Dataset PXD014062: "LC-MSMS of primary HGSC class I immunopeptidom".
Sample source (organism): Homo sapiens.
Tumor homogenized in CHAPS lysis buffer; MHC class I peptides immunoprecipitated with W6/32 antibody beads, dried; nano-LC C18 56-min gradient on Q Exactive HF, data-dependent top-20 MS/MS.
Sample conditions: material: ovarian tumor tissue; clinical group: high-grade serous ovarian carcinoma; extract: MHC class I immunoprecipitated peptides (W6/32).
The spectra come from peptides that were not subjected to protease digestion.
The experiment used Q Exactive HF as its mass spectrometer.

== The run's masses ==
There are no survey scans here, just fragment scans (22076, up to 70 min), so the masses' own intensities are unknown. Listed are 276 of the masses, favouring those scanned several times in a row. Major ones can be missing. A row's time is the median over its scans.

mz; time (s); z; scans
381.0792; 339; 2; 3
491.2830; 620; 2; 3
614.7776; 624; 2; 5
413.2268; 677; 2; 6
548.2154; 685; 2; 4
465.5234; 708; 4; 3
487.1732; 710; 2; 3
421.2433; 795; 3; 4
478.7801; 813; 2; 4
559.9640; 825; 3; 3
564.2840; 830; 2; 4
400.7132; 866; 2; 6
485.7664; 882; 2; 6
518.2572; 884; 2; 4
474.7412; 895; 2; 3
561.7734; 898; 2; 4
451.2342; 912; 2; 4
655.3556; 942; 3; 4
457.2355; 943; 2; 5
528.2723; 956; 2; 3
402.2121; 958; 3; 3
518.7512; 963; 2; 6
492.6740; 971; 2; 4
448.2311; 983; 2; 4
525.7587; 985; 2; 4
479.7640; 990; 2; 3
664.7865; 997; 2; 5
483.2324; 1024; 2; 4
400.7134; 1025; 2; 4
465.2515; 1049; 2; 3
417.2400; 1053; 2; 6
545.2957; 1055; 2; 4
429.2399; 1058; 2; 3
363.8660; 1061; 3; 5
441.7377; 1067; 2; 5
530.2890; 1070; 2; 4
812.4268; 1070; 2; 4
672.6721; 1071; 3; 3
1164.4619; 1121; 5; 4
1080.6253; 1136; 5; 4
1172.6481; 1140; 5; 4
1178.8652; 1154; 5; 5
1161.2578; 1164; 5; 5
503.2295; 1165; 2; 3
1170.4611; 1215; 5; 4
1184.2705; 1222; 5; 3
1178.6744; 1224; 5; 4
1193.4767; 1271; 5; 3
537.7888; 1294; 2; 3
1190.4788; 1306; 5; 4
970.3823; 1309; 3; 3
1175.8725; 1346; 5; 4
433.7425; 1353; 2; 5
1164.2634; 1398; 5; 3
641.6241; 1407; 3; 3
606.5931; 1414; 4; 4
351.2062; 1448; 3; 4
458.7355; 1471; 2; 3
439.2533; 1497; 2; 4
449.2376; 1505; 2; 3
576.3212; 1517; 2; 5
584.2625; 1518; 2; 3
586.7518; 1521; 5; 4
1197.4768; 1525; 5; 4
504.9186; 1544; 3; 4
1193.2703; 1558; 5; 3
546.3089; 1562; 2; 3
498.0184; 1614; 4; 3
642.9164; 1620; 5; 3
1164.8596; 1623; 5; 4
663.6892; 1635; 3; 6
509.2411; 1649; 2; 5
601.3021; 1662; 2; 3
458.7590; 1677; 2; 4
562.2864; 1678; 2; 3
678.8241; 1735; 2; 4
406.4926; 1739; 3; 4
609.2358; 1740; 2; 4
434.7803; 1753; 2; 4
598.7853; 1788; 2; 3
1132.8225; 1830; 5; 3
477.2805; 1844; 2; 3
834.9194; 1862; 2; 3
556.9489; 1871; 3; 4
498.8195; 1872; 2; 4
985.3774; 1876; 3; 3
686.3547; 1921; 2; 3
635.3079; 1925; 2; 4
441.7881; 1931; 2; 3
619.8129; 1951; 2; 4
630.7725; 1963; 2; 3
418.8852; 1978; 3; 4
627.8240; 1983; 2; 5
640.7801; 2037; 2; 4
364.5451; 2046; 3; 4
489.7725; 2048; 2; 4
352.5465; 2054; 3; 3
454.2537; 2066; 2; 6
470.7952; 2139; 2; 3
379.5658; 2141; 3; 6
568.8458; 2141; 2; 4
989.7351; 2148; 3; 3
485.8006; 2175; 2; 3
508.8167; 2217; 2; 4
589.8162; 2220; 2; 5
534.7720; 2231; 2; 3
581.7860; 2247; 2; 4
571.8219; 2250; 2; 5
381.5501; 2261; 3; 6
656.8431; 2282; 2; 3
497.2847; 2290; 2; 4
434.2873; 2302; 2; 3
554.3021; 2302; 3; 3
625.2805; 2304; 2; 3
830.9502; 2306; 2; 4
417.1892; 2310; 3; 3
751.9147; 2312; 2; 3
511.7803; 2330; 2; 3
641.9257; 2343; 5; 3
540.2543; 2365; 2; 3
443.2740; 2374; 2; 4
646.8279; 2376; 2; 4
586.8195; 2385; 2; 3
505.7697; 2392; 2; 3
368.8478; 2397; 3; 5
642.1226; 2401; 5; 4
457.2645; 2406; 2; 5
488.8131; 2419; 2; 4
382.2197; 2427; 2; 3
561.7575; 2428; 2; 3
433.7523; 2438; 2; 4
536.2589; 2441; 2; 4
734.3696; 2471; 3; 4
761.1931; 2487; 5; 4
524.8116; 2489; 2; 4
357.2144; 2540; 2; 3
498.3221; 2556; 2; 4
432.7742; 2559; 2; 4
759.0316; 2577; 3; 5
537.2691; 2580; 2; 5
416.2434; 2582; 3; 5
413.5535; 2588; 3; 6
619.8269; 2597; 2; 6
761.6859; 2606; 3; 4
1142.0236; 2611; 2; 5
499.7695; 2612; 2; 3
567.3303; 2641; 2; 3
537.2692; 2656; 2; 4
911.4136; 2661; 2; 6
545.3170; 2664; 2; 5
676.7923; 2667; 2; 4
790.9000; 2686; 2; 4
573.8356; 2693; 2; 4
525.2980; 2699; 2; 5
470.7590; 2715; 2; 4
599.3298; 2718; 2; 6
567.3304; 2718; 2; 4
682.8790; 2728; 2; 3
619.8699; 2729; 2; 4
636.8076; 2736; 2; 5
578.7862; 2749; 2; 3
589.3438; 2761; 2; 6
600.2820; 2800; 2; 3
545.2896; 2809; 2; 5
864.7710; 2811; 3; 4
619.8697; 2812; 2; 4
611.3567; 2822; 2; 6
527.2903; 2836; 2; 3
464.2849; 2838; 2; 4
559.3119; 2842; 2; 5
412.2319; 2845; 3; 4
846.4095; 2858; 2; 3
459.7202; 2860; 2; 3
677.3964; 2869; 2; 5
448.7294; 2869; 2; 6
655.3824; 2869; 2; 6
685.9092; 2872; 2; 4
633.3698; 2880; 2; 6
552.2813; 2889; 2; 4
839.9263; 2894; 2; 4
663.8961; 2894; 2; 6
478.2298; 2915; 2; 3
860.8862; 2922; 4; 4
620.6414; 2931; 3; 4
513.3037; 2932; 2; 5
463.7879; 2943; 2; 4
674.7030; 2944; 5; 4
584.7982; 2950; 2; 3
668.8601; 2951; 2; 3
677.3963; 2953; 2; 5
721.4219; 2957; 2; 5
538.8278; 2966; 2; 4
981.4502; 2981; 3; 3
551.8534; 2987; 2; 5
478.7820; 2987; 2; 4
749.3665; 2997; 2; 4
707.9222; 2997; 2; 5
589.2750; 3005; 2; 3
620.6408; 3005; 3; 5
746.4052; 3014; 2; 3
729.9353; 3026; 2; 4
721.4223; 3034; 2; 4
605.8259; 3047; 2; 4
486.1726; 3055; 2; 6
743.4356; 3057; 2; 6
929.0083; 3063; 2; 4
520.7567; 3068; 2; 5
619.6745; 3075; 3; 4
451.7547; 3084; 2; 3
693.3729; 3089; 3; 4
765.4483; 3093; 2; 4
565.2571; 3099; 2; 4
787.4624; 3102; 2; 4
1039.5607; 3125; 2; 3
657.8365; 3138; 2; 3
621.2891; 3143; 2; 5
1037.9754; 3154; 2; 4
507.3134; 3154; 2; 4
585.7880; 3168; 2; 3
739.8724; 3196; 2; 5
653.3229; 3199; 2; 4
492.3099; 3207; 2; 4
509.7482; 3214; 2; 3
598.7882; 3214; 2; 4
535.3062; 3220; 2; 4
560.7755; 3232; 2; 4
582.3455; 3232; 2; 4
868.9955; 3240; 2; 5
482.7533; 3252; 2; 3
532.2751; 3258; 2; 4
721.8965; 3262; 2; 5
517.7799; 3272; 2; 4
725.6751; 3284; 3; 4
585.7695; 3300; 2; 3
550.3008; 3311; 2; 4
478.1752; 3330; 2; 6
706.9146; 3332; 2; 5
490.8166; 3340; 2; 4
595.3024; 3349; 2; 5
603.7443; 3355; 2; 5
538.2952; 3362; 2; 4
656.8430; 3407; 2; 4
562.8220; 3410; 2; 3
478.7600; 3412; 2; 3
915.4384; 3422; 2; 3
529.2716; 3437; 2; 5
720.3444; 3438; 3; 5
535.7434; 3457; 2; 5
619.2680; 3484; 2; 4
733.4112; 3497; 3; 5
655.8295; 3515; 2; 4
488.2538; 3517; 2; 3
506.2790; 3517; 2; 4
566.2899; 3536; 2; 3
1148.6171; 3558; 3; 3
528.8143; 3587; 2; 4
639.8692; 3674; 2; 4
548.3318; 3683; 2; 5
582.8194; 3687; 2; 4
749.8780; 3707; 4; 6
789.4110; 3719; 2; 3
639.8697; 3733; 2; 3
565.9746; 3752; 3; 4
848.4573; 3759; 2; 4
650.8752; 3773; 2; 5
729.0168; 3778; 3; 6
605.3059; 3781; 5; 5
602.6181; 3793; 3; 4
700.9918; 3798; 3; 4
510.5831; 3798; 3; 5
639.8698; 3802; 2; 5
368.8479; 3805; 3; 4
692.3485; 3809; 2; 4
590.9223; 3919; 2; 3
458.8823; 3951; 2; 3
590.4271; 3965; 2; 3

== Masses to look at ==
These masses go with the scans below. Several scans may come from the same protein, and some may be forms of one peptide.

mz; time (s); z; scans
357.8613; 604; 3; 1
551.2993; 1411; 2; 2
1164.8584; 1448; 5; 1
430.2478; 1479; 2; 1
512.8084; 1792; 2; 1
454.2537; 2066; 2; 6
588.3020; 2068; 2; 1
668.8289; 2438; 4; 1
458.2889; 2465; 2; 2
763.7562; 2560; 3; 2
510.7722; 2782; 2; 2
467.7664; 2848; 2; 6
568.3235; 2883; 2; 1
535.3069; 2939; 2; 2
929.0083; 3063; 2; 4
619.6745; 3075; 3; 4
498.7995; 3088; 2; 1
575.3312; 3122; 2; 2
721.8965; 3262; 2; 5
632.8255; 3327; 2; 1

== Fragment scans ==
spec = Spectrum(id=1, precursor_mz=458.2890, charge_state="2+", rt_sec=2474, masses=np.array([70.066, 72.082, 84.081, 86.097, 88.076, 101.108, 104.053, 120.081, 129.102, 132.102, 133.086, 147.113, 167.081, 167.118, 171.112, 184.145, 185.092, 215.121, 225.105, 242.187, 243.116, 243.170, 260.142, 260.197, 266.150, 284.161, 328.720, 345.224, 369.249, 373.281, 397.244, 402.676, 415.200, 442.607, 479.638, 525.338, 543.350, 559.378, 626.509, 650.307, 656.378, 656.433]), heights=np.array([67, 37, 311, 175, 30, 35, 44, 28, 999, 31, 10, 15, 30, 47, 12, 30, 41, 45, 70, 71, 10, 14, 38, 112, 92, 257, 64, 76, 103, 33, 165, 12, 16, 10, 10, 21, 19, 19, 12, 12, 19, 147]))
Possible peptides:
1) KMPSVIKI | very strong
Protein: Intermembrane lipid transfer protein VPS13B (VPS13B, Q7Z7G8)
Peaks accounted for:
y1: 132.102
y2: 260.197
y3: 373.281
y5: 559.378
y6: 656.433
y6(2+): 328.720
b2: 260.142
b6: 656.378
y2-18: 242.187
y2-17: 243.170
b2-17: 243.116
a1: 101.108
internal PSV-18: 266.150
internal PSV: 284.161
internal PSVI: 397.244
internal MPSV: 415.200
internal PSVIK: 525.338
imm(P): 70.066
imm(V): 72.082
imm(K-17): 84.081
imm(L/I): 86.097
imm(M): 104.053

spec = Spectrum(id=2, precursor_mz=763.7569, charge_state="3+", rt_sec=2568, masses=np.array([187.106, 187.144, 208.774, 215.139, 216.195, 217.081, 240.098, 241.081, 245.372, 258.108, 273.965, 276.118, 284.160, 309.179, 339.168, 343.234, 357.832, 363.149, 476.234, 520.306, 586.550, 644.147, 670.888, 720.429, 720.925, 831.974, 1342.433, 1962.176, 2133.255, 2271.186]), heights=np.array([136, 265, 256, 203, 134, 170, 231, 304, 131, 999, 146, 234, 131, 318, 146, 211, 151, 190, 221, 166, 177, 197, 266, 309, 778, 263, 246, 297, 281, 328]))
Possible peptides:
1) TLKPATKTAELSVVSTSVISEQ | strong
Protein: Protein SON (SON, P18583)
Peaks accounted for:
y2: 276.118
y3: 363.149
y4: 476.234
b2: 215.139
b3: 343.234
b13(2+): 670.888
b14(2+): 720.429
y2-18: 258.108
a2: 187.144

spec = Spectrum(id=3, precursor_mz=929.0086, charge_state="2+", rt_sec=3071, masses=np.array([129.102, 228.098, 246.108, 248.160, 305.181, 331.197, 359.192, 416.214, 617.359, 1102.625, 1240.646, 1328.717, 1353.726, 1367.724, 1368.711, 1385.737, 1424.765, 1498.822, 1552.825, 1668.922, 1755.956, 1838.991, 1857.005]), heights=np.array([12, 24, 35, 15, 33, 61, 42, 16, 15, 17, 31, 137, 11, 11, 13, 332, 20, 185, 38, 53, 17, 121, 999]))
Possible peptides:
1) TSGILGPETLRDLAQGTK | very strong
Protein: Epiplakin (EPPK1, P58107)
Peaks accounted for:
y2: 248.160
y3: 305.181
y6: 617.359
y10: 1102.625
y12: 1328.717
y13: 1385.737
y14: 1498.822
y16: 1668.922
y17: 1755.956
b3: 246.108
b4: 359.192
b12: 1240.646
b13: 1353.726
b14: 1424.765
b15: 1552.825
y1-18: 129.102
y4-17: 416.214
y13-18: 1367.724
y13-17: 1368.711
b3-18: 228.098
a4: 331.197
prec: 1857.005

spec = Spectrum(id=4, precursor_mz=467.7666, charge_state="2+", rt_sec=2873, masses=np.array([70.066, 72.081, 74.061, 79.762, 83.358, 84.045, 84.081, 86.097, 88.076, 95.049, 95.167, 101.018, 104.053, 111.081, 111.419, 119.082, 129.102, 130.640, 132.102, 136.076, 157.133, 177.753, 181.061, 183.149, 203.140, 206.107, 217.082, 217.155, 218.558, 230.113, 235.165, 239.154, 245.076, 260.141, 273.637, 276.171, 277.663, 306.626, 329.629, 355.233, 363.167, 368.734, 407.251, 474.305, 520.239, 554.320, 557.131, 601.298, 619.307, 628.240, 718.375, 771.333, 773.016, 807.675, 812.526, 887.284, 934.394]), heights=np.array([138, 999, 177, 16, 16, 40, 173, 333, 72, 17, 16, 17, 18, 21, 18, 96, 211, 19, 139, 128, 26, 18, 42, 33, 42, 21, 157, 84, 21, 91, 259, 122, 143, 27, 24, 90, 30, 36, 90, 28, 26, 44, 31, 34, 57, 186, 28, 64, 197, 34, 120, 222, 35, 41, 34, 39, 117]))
Possible peptides: no reliable match

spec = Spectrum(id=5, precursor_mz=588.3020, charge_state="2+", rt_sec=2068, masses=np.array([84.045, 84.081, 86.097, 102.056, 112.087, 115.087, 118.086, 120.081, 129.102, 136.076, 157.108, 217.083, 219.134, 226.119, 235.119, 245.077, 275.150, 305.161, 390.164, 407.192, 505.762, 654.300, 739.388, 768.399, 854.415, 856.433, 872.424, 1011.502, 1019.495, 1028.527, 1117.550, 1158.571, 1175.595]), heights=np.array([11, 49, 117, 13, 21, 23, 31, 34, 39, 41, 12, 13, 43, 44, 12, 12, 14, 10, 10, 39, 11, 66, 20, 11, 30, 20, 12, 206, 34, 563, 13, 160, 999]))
Possible peptides: no confident match

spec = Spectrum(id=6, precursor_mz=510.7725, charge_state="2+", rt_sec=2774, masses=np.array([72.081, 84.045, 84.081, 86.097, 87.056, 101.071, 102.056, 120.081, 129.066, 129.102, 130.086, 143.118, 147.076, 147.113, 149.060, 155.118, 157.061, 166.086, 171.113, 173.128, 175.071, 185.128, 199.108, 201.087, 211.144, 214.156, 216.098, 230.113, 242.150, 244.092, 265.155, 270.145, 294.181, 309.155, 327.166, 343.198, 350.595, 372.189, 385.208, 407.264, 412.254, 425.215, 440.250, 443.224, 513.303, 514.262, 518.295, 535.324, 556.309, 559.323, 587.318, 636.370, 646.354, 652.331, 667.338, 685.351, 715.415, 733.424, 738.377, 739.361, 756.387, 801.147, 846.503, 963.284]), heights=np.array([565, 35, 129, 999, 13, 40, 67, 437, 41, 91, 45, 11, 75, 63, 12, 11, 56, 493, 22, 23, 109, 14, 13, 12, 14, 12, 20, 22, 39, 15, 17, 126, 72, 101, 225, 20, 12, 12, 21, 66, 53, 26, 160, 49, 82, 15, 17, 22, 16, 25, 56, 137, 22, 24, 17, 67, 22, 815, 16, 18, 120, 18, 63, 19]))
Possible peptides:
1) NEKALEAVF | very strong
Protein: RNA-binding motif protein, X chromosome (RBMX, P38159)
Peaks accounted for:
y1: 166.086
y2: 265.155
b2: 244.092
b3: 372.189
b4: 443.224
b5: 556.309
b6: 685.351
b7: 756.387
b4-18: 425.215
b5-17(2+): 270.145
b6-18: 667.338
b7-18: 738.377
b7-17: 739.361
a1: 87.056
a2: 216.098
internal AV-28: 143.118
internal AV: 171.113
internal AL: 185.128
internal EA: 201.087
internal ALEA: 385.208
imm(V): 72.081
imm(E-18): 84.045
imm(K-17): 84.081
imm(L/I): 86.097
imm(E): 102.056
imm(F): 120.081

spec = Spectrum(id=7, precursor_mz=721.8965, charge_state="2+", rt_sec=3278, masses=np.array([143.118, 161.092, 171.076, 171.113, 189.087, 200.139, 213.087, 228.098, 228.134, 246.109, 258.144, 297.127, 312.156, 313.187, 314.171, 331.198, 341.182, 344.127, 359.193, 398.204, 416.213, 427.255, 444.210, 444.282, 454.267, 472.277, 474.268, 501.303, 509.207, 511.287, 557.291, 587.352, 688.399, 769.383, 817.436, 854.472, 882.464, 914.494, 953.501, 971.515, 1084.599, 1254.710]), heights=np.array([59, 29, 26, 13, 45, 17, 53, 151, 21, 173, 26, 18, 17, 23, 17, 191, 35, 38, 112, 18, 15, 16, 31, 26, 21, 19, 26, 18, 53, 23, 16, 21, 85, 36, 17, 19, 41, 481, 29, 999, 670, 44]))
Against scan 3, this peptide measures about 414.22 Da lighter. The peaks in common include scan 3's b3 and b4. Shifted by that mass: that scan's y10 to 688.399 (y6 here), y12 to 914.494 (y8 here), y13 to 971.515 (y9 here), y14 to 1084.599 (y10 here), y16 to 1254.710 (y12 here).
Possible peptides:
1) TSGILGPETLRDLA | very strong
Protein: Epiplakin (EPPK1, P58107)
Peaks accounted for:
y4: 474.268
y5: 587.352
y6: 688.399
y7: 817.436
y8: 914.494
y9: 971.515
y10: 1084.599
y12: 1254.710
b2: 189.087
b3: 246.109
b4: 359.193
b5: 472.277
y9-18: 953.501
b2-18: 171.076
b3-18: 228.098
b4-18: 341.182
b5-18: 454.267
b6-18: 511.287
a2: 161.092
a4: 331.198
a5: 444.282
internal GI-28: 143.118
internal GI: 171.113
internal SGI: 258.144

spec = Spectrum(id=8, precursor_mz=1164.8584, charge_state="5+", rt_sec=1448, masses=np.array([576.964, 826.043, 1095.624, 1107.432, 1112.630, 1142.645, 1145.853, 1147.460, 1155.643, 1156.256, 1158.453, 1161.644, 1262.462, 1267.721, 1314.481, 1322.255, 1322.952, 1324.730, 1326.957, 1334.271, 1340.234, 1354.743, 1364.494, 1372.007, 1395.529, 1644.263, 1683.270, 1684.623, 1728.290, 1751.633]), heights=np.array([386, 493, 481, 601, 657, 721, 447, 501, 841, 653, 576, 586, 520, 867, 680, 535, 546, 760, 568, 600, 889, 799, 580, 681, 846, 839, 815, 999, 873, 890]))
Possible peptides: not identified

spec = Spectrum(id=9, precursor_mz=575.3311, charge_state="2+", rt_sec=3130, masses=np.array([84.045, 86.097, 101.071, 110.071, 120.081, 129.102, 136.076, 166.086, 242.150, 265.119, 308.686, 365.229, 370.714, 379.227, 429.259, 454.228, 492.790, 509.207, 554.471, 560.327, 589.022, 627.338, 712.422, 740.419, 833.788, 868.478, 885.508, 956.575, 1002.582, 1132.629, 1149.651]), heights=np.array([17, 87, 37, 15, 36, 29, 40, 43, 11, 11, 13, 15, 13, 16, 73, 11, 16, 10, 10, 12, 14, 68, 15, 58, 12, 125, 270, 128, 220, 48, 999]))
Possible peptides: not identified

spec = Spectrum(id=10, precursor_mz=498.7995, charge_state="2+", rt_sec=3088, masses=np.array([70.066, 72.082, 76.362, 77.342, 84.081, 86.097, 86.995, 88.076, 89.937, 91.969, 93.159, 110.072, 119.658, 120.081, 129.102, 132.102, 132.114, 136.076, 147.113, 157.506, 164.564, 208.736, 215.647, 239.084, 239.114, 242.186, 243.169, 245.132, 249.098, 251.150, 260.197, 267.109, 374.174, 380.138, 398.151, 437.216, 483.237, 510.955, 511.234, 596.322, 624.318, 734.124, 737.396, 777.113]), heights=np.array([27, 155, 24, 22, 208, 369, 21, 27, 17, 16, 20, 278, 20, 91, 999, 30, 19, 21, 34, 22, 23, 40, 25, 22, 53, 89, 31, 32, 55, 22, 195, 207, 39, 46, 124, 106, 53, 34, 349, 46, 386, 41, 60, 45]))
Possible peptides:
1) HEMIILKL | strong
Protein: E3 ubiquitin-protein ligase RNF213 (RNF213, Q63HN8)
Peaks accounted for:
y1: 132.102
y2: 260.197
b2: 267.109
b3: 398.151
b4: 511.234
b5: 624.318
b6: 737.396
y2-18: 242.186
y2-17: 243.169
b2-18: 249.098
b3-18: 380.138
a2: 239.114
a4: 483.237
a5: 596.322
internal MI: 245.132
internal EMI: 374.174
imm(K-17): 84.081
imm(L/I): 86.097
imm(H): 110.072

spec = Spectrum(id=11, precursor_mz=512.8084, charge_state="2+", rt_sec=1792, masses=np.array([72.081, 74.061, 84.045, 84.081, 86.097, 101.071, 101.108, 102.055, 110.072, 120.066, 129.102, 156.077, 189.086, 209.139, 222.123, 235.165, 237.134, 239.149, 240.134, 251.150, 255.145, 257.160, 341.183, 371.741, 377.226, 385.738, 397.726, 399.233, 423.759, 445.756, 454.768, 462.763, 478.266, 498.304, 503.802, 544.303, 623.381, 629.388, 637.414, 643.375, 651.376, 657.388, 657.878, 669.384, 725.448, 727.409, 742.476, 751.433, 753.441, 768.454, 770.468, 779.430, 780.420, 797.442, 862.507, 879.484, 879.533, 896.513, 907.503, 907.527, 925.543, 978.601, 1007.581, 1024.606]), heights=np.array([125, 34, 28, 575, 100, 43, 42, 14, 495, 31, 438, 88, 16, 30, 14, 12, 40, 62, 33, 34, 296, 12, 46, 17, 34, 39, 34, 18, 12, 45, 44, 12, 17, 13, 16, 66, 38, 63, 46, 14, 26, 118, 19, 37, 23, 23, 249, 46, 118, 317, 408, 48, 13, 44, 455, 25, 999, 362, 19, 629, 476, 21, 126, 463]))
Possible peptides:
1) KQMRILHV | very strong
Protein: Guanine nucleotide-binding protein G(s) subunit alpha isoforms short (GNAS, P63092) (or a close relative)
Peaks accounted for:
y2: 255.145
y5: 637.414
y6: 768.454
y7: 896.513
b2: 257.160
b4: 544.303
b5: 657.388
b6: 770.468
b6(2+): 385.738
b7: 907.527
y2-18: 237.134
y6-17: 751.433
y7-17: 879.484
b2-18: 239.149
b2-17: 240.134
b6-17: 753.441
b6-17(2+): 377.226
b7-17(2+): 445.756
a1: 101.108
a5: 629.388
a6: 742.476
a7: 879.533
prec-18(2+): 503.802
prec: 1024.606
internal LH: 251.150
imm(V): 72.081
imm(Q-17): 84.045
imm(K-17): 84.081
imm(L/I): 86.097
imm(Q): 101.071
imm(H): 110.072

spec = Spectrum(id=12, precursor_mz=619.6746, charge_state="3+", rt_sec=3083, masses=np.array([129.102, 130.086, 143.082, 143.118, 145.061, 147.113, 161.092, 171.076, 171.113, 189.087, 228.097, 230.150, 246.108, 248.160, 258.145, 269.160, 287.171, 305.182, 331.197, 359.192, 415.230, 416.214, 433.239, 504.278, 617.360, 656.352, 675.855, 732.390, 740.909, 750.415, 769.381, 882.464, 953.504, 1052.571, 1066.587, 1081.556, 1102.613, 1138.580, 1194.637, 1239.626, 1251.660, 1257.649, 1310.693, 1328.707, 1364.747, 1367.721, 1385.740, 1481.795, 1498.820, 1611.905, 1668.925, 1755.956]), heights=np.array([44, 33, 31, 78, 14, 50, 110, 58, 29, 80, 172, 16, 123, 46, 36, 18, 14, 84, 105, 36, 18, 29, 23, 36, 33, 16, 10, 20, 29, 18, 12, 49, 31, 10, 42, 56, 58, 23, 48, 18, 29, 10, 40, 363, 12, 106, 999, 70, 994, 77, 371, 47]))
Same neutral mass as scan 3, at another charge and at about the same time. Shared peaks include scan 3's y3, y6, y10, y12, y13, y14, y16 and y17.
Possible peptides:
1) TSGILGPETLRDLAQGTK | very strong
Protein: Epiplakin (EPPK1, P58107)
Peaks accounted for:
y1: 147.113
y2: 248.160
y3: 305.182
y4: 433.239
y5: 504.278
y6: 617.360
y7: 732.390
y10: 1102.613
y12: 1328.707
y13: 1385.740
y14: 1498.820
y15: 1611.905
y16: 1668.925
y17: 1755.956
b2: 189.087
b3: 246.108
b4: 359.192
y1-18: 129.102
y1-17: 130.086
y2-18: 230.150
y3-18: 287.171
y4-18: 415.230
y4-17: 416.214
y12-18: 1310.693
y12-17(2+): 656.352
y13-18: 1367.721
y14-17: 1481.795
y14-18(2+): 740.909
b2-18: 171.076
b3-18: 228.097
a2: 161.092
a4: 331.197
internal GI-28: 143.118
internal SG: 145.061
internal GI: 171.113
internal SGI: 258.145

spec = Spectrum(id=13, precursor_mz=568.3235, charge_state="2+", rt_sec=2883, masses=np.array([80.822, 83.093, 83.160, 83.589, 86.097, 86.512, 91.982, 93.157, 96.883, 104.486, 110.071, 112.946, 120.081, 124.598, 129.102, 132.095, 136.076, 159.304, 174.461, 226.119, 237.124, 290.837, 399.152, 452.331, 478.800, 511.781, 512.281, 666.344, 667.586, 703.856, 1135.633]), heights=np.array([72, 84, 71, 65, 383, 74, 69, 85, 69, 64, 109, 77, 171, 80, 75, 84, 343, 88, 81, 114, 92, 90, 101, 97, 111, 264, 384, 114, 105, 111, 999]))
Possible peptides: no confident match

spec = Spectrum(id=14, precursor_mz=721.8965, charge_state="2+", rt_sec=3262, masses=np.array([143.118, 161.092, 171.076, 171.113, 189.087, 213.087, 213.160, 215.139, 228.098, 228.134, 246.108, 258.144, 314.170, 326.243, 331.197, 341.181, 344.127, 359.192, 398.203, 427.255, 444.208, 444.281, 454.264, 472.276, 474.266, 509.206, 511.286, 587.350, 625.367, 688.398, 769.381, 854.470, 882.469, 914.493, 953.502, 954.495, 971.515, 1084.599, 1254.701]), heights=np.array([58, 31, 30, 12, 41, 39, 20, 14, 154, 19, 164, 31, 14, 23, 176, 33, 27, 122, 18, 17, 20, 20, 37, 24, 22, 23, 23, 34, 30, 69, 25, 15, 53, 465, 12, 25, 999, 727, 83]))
Same precursor as scan 7 and at about the same time. Recurring here: scan 7's b5, y4, y5, y6, y8, y9, y10 and y12.
Possible peptides:
1) TSGILGPETLRDLA | very strong
Protein: Epiplakin (EPPK1, P58107)
Peaks accounted for:
y4: 474.266
y5: 587.350
y6: 688.398
y8: 914.493
y9: 971.515
y10: 1084.599
y12: 1254.701
b2: 189.087
b3: 246.108
b4: 359.192
b5: 472.276
y9-18: 953.502
y9-17: 954.495
b2-18: 171.076
b3-18: 228.098
b4-18: 341.181
b5-18: 454.264
b6-18: 511.286
a2: 161.092
a4: 331.197
a5: 444.281
internal GI-28: 143.118
internal GI: 171.113
internal TL: 215.139
internal SGI: 258.144

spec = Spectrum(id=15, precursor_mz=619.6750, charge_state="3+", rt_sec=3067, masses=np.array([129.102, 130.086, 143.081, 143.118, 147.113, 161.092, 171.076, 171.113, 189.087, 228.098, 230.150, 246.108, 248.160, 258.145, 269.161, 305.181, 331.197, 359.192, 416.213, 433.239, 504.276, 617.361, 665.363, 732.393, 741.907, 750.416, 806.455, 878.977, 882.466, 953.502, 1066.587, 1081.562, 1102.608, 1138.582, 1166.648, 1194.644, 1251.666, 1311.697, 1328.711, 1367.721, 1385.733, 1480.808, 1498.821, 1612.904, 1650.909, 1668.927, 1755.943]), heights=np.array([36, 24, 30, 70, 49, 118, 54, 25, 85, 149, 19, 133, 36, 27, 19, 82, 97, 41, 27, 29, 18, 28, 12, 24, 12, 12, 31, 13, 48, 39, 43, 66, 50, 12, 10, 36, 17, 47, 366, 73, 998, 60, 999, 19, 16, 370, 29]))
The same neutral mass as scan 3, in a different charge state and at about the same time. The peaks in common include that scan's y2, y3, y6, y12, y13, y14, y16 and y17.
Possible peptides:
1) TSGILGPETLRDLAQGTK | very strong
Protein: Epiplakin (EPPK1, P58107)
Peaks accounted for:
y1: 147.113
y2: 248.160
y3: 305.181
y4: 433.239
y5: 504.276
y6: 617.361
y7: 732.393
y12: 1328.711
y13: 1385.733
y14: 1498.821
y15(2+): 806.455
y16: 1668.927
y17: 1755.943
b2: 189.087
b3: 246.108
b4: 359.192
y1-18: 129.102
y1-17: 130.086
y2-18: 230.150
y4-17: 416.213
y12-17: 1311.697
y13-18: 1367.721
y14-18: 1480.808
y16-18: 1650.909
b2-18: 171.076
b3-18: 228.098
a2: 161.092
a4: 331.197
internal GI-28: 143.118
internal GI: 171.113
internal SGI: 258.145

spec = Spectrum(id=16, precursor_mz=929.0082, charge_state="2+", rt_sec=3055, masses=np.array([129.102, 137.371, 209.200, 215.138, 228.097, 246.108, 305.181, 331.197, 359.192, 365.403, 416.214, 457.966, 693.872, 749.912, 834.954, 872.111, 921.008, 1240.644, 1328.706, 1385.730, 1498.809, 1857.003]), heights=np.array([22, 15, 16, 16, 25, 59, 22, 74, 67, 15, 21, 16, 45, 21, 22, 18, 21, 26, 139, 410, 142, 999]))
The same neutral mass as scan 12, at another charge and at about the same time. The peaks in common include that scan's b3, b4, y3, y12, y13 and y14.
Possible peptides:
1) TSGILGPETLRDLAQGTK | strong
Protein: Epiplakin (EPPK1, P58107)
Peaks accounted for:
y3: 305.181
y12: 1328.706
y13: 1385.730
y14: 1498.809
y14(2+): 749.912
y16(2+): 834.954
b3: 246.108
b4: 359.192
b12: 1240.644
y1-18: 129.102
y4-17: 416.214
b3-18: 228.097
a4: 331.197
prec: 1857.003
internal TL: 215.138

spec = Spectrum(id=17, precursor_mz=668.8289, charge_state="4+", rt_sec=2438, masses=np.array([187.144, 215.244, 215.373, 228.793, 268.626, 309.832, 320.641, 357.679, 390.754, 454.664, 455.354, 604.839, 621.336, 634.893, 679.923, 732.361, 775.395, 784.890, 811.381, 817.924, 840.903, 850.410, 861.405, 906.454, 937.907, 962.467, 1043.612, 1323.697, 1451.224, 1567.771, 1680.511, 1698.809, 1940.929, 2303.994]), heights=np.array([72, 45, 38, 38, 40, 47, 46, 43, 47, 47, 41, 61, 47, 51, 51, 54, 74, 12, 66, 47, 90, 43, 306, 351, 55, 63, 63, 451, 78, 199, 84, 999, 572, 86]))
Possible peptides:
1) TGRSTTQELMEDDRVKRYLEGTS | strong
Protein: Epiplakin (EPPK1, P58107)
Peaks accounted for:
y10(2+): 604.839
y11: 1323.697
y13: 1567.771
y14: 1698.809
y15(2+): 906.454
y16: 1940.929
b7: 732.361
b8: 861.405
y14-18(2+): 840.903
y16-17(2+): 962.467
b7-18(2+): 357.679

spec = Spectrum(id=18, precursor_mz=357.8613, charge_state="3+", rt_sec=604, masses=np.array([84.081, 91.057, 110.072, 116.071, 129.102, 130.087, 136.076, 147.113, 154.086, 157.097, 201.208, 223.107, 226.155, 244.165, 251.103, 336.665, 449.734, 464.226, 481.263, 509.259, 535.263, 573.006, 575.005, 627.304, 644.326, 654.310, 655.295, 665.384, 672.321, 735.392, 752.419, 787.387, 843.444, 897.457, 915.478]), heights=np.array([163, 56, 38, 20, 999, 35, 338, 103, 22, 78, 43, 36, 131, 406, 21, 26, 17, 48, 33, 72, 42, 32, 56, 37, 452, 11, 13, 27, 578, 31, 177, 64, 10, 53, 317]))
Possible peptides:
1) GVYSGRAHPK | very strong
Protein: Calcyphosin (CAPS, Q13938)
Peaks accounted for:
y1: 147.113
y2: 244.165
y6: 665.384
y7: 752.419
y8: 915.478
b2: 157.097
y1-17: 130.087
y2-18: 226.155
y7-17: 735.392
y8-17(2+): 449.734
a2: 129.102
internal YS-28: 223.107
internal YS: 251.103
internal YSGR: 464.226
imm(K-17): 84.081
imm(H): 110.072
imm(Y): 136.076

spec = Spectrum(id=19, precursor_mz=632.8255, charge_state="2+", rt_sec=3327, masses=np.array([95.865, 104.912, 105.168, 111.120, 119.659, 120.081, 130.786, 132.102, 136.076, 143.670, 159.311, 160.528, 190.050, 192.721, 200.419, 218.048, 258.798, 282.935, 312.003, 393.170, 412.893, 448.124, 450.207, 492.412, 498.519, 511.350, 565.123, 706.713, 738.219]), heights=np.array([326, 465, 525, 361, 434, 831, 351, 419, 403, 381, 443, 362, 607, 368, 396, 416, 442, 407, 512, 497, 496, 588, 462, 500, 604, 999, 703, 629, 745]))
Possible peptides: unknown

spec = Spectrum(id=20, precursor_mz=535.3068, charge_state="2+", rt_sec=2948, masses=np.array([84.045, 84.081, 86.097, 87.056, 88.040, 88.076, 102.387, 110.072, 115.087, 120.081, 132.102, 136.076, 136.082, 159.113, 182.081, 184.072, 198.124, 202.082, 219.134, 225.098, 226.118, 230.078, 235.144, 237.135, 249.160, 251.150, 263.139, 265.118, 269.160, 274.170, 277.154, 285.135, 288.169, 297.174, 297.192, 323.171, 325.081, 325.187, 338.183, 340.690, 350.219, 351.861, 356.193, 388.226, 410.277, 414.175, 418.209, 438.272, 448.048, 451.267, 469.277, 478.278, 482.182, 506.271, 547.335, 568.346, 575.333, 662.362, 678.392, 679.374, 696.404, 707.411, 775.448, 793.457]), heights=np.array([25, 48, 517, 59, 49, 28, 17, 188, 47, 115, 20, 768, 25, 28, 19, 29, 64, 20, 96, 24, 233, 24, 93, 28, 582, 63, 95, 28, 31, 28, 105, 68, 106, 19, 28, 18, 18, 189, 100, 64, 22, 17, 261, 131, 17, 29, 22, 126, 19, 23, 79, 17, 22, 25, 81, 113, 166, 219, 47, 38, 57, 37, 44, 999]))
Possible peptides:
1) IYPQVLHSL | very strong
Protein: E3 ubiquitin-protein ligase RNF213 (RNF213, Q63HN8)
Peaks accounted for:
y1: 132.102
y2: 219.134
y3: 356.193
y4: 469.277
y4(2+): 235.144
y5: 568.346
y6: 696.404
y7: 793.457
b2: 277.154
y3-18: 338.183
y4-18: 451.267
y6-18: 678.392
y6-17: 679.374
y7-18: 775.448
y7-18(2+): 388.226
a2: 249.160
internal PQ-28: 198.124
internal HS: 225.098
internal PQ: 226.118
internal LH: 251.150
internal PQV: 325.187
internal VLH: 350.219
internal PQVL: 438.272
internal QVLH: 478.278
internal PQVLH: 575.333
internal PQVLHS: 662.362
imm(Q-17): 84.045
imm(L/I): 86.097
imm(H): 110.072
imm(Y): 136.076

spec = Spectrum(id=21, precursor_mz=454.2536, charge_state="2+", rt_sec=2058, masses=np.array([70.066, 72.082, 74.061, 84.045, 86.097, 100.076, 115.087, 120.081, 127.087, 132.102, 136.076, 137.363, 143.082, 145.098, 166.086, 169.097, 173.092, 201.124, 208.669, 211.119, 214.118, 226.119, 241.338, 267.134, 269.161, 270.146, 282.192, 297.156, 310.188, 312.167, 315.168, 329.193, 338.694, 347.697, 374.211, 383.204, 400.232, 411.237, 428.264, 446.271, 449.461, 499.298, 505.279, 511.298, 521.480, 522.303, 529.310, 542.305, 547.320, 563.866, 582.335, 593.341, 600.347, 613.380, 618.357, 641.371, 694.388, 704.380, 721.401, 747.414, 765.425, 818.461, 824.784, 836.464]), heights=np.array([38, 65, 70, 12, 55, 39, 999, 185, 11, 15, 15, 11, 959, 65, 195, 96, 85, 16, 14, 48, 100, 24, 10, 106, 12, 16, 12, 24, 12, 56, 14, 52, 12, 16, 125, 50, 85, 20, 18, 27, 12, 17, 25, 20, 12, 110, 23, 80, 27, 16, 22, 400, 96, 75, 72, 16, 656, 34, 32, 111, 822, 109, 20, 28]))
Possible peptides:
1) AAATARVTF | very strong
Protein: Epiplakin (EPPK1, P58107)
Peaks accounted for:
y1: 166.086
y2: 267.134
y4: 522.303
y5: 593.341
y6: 694.388
y6(2+): 347.697
y7: 765.425
y8: 836.464
b2: 143.082
b3: 214.118
b4: 315.168
b6: 542.305
b7: 641.371
y4-17: 505.279
y6-18(2+): 338.694
y7-18: 747.414
y7-18(2+): 374.211
b4-18: 297.156
a2: 115.087
a7: 613.380
internal AT-28: 145.098
internal AT: 173.092
internal VT: 201.124
internal TAR: 329.193
internal ATAR: 400.232
internal TARV: 428.264
imm(V): 72.082
imm(T): 74.061
imm(F): 120.081

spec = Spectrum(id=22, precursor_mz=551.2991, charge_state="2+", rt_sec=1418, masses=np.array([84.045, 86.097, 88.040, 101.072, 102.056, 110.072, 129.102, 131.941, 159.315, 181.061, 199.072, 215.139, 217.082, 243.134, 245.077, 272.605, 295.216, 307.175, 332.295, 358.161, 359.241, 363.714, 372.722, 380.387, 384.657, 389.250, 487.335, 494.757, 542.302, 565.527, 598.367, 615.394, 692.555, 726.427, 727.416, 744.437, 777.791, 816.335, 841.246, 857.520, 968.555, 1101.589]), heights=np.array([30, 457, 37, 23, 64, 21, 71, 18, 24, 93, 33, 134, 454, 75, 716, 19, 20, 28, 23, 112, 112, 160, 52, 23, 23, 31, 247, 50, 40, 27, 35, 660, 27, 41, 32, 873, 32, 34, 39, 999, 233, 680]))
Possible peptides:
1) DELEQKRAL | strong
Protein: tRNA selenocysteine 1-associated protein 1 (TRNAU1AP, Q9NX07)
Peaks accounted for:
y3: 359.241
y4: 487.335
y5: 615.394
y6: 744.437
y6(2+): 372.722
y7: 857.520
b2: 245.077
b3: 358.161
y5-17: 598.367
y6-18: 726.427
y6-17: 727.416
y6-18(2+): 363.714
y8-18: 968.555
a1: 88.040
a2: 217.082
prec: 1101.589
internal EL-28: 215.139
internal EL: 243.134
internal EQKR: 542.302
imm(E-18): 84.045
imm(L/I): 86.097
imm(Q): 101.072
imm(E): 102.056

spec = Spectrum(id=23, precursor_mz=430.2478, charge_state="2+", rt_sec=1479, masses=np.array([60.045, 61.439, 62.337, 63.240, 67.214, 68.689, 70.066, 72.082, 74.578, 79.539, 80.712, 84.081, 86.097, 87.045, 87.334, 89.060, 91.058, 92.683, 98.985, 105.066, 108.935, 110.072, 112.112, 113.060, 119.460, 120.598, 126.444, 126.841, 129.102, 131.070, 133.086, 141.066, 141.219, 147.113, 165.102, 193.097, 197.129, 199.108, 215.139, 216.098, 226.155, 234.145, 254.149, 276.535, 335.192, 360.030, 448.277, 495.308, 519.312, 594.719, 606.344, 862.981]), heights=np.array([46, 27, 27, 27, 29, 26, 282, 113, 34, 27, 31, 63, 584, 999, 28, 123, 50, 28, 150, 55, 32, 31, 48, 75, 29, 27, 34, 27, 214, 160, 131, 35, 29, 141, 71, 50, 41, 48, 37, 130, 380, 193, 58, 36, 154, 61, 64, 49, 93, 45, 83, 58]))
Possible peptides:
1) PVGSALSTK | very strong
Protein: Monocarboxylate transporter 13 (SLC16A13, Q7RTY0)
Peaks accounted for:
y1: 147.113
y3: 335.192
y4: 448.277
y5: 519.312
y6: 606.344
b2: 197.129
b3: 254.149
y1-18: 129.102
a3: 226.155
internal GSA: 216.098
imm(S): 60.045
imm(P): 70.066
imm(V): 72.082
imm(K-17): 84.081
imm(L/I): 86.097

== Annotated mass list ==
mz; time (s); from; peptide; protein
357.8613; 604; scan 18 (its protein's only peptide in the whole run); GVYSGRAHPK; CAPS (rests on one peptide)
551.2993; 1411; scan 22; DELEQKRAL; TRNAU1AP
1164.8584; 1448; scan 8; unassigned; -
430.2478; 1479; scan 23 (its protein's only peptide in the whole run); PVGSALSTK; SLC16A13 (rests on one peptide)
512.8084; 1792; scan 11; KQMRILHV; GNAS (or a close relative)
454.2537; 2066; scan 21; AAATARVTF; EPPK1
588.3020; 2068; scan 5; unassigned; -
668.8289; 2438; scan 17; TGRSTTQELMEDDRVKRYLEGTS; EPPK1
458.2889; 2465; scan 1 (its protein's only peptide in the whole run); KMPSVIKI; VPS13B (rests on one peptide)
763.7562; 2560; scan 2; TLKPATKTAELSVVSTSVISEQ; SON
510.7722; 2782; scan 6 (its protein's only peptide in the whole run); NEKALEAVF; RBMX (rests on one peptide)
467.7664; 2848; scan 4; unassigned; -
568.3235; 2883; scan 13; unassigned; -
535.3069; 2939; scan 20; IYPQVLHSL; RNF213
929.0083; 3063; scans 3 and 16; TSGILGPETLRDLAQGTK; EPPK1
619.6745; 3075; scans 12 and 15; TSGILGPETLRDLAQGTK; EPPK1
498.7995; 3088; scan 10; HEMIILKL; RNF213
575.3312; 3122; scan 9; unassigned; -
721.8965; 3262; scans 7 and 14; TSGILGPETLRDLA; EPPK1
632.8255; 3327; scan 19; unassigned; -

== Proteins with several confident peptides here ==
- Scans 3, 7, 12, 14, 15, 16, 17 and 21: 4 peptides of Epiplakin (EPPK1, P58107). These scans cover residues 552-560, 2202-2224 and 2724-2741 of its 5088 residues.
- Scans 10 and 20: 2 peptides of E3 ubiquitin-protein ligase RNF213 (RNF213, Q63HN8). These scans cover residues 3834-3842 and 5134-5141 of its 5207 residues.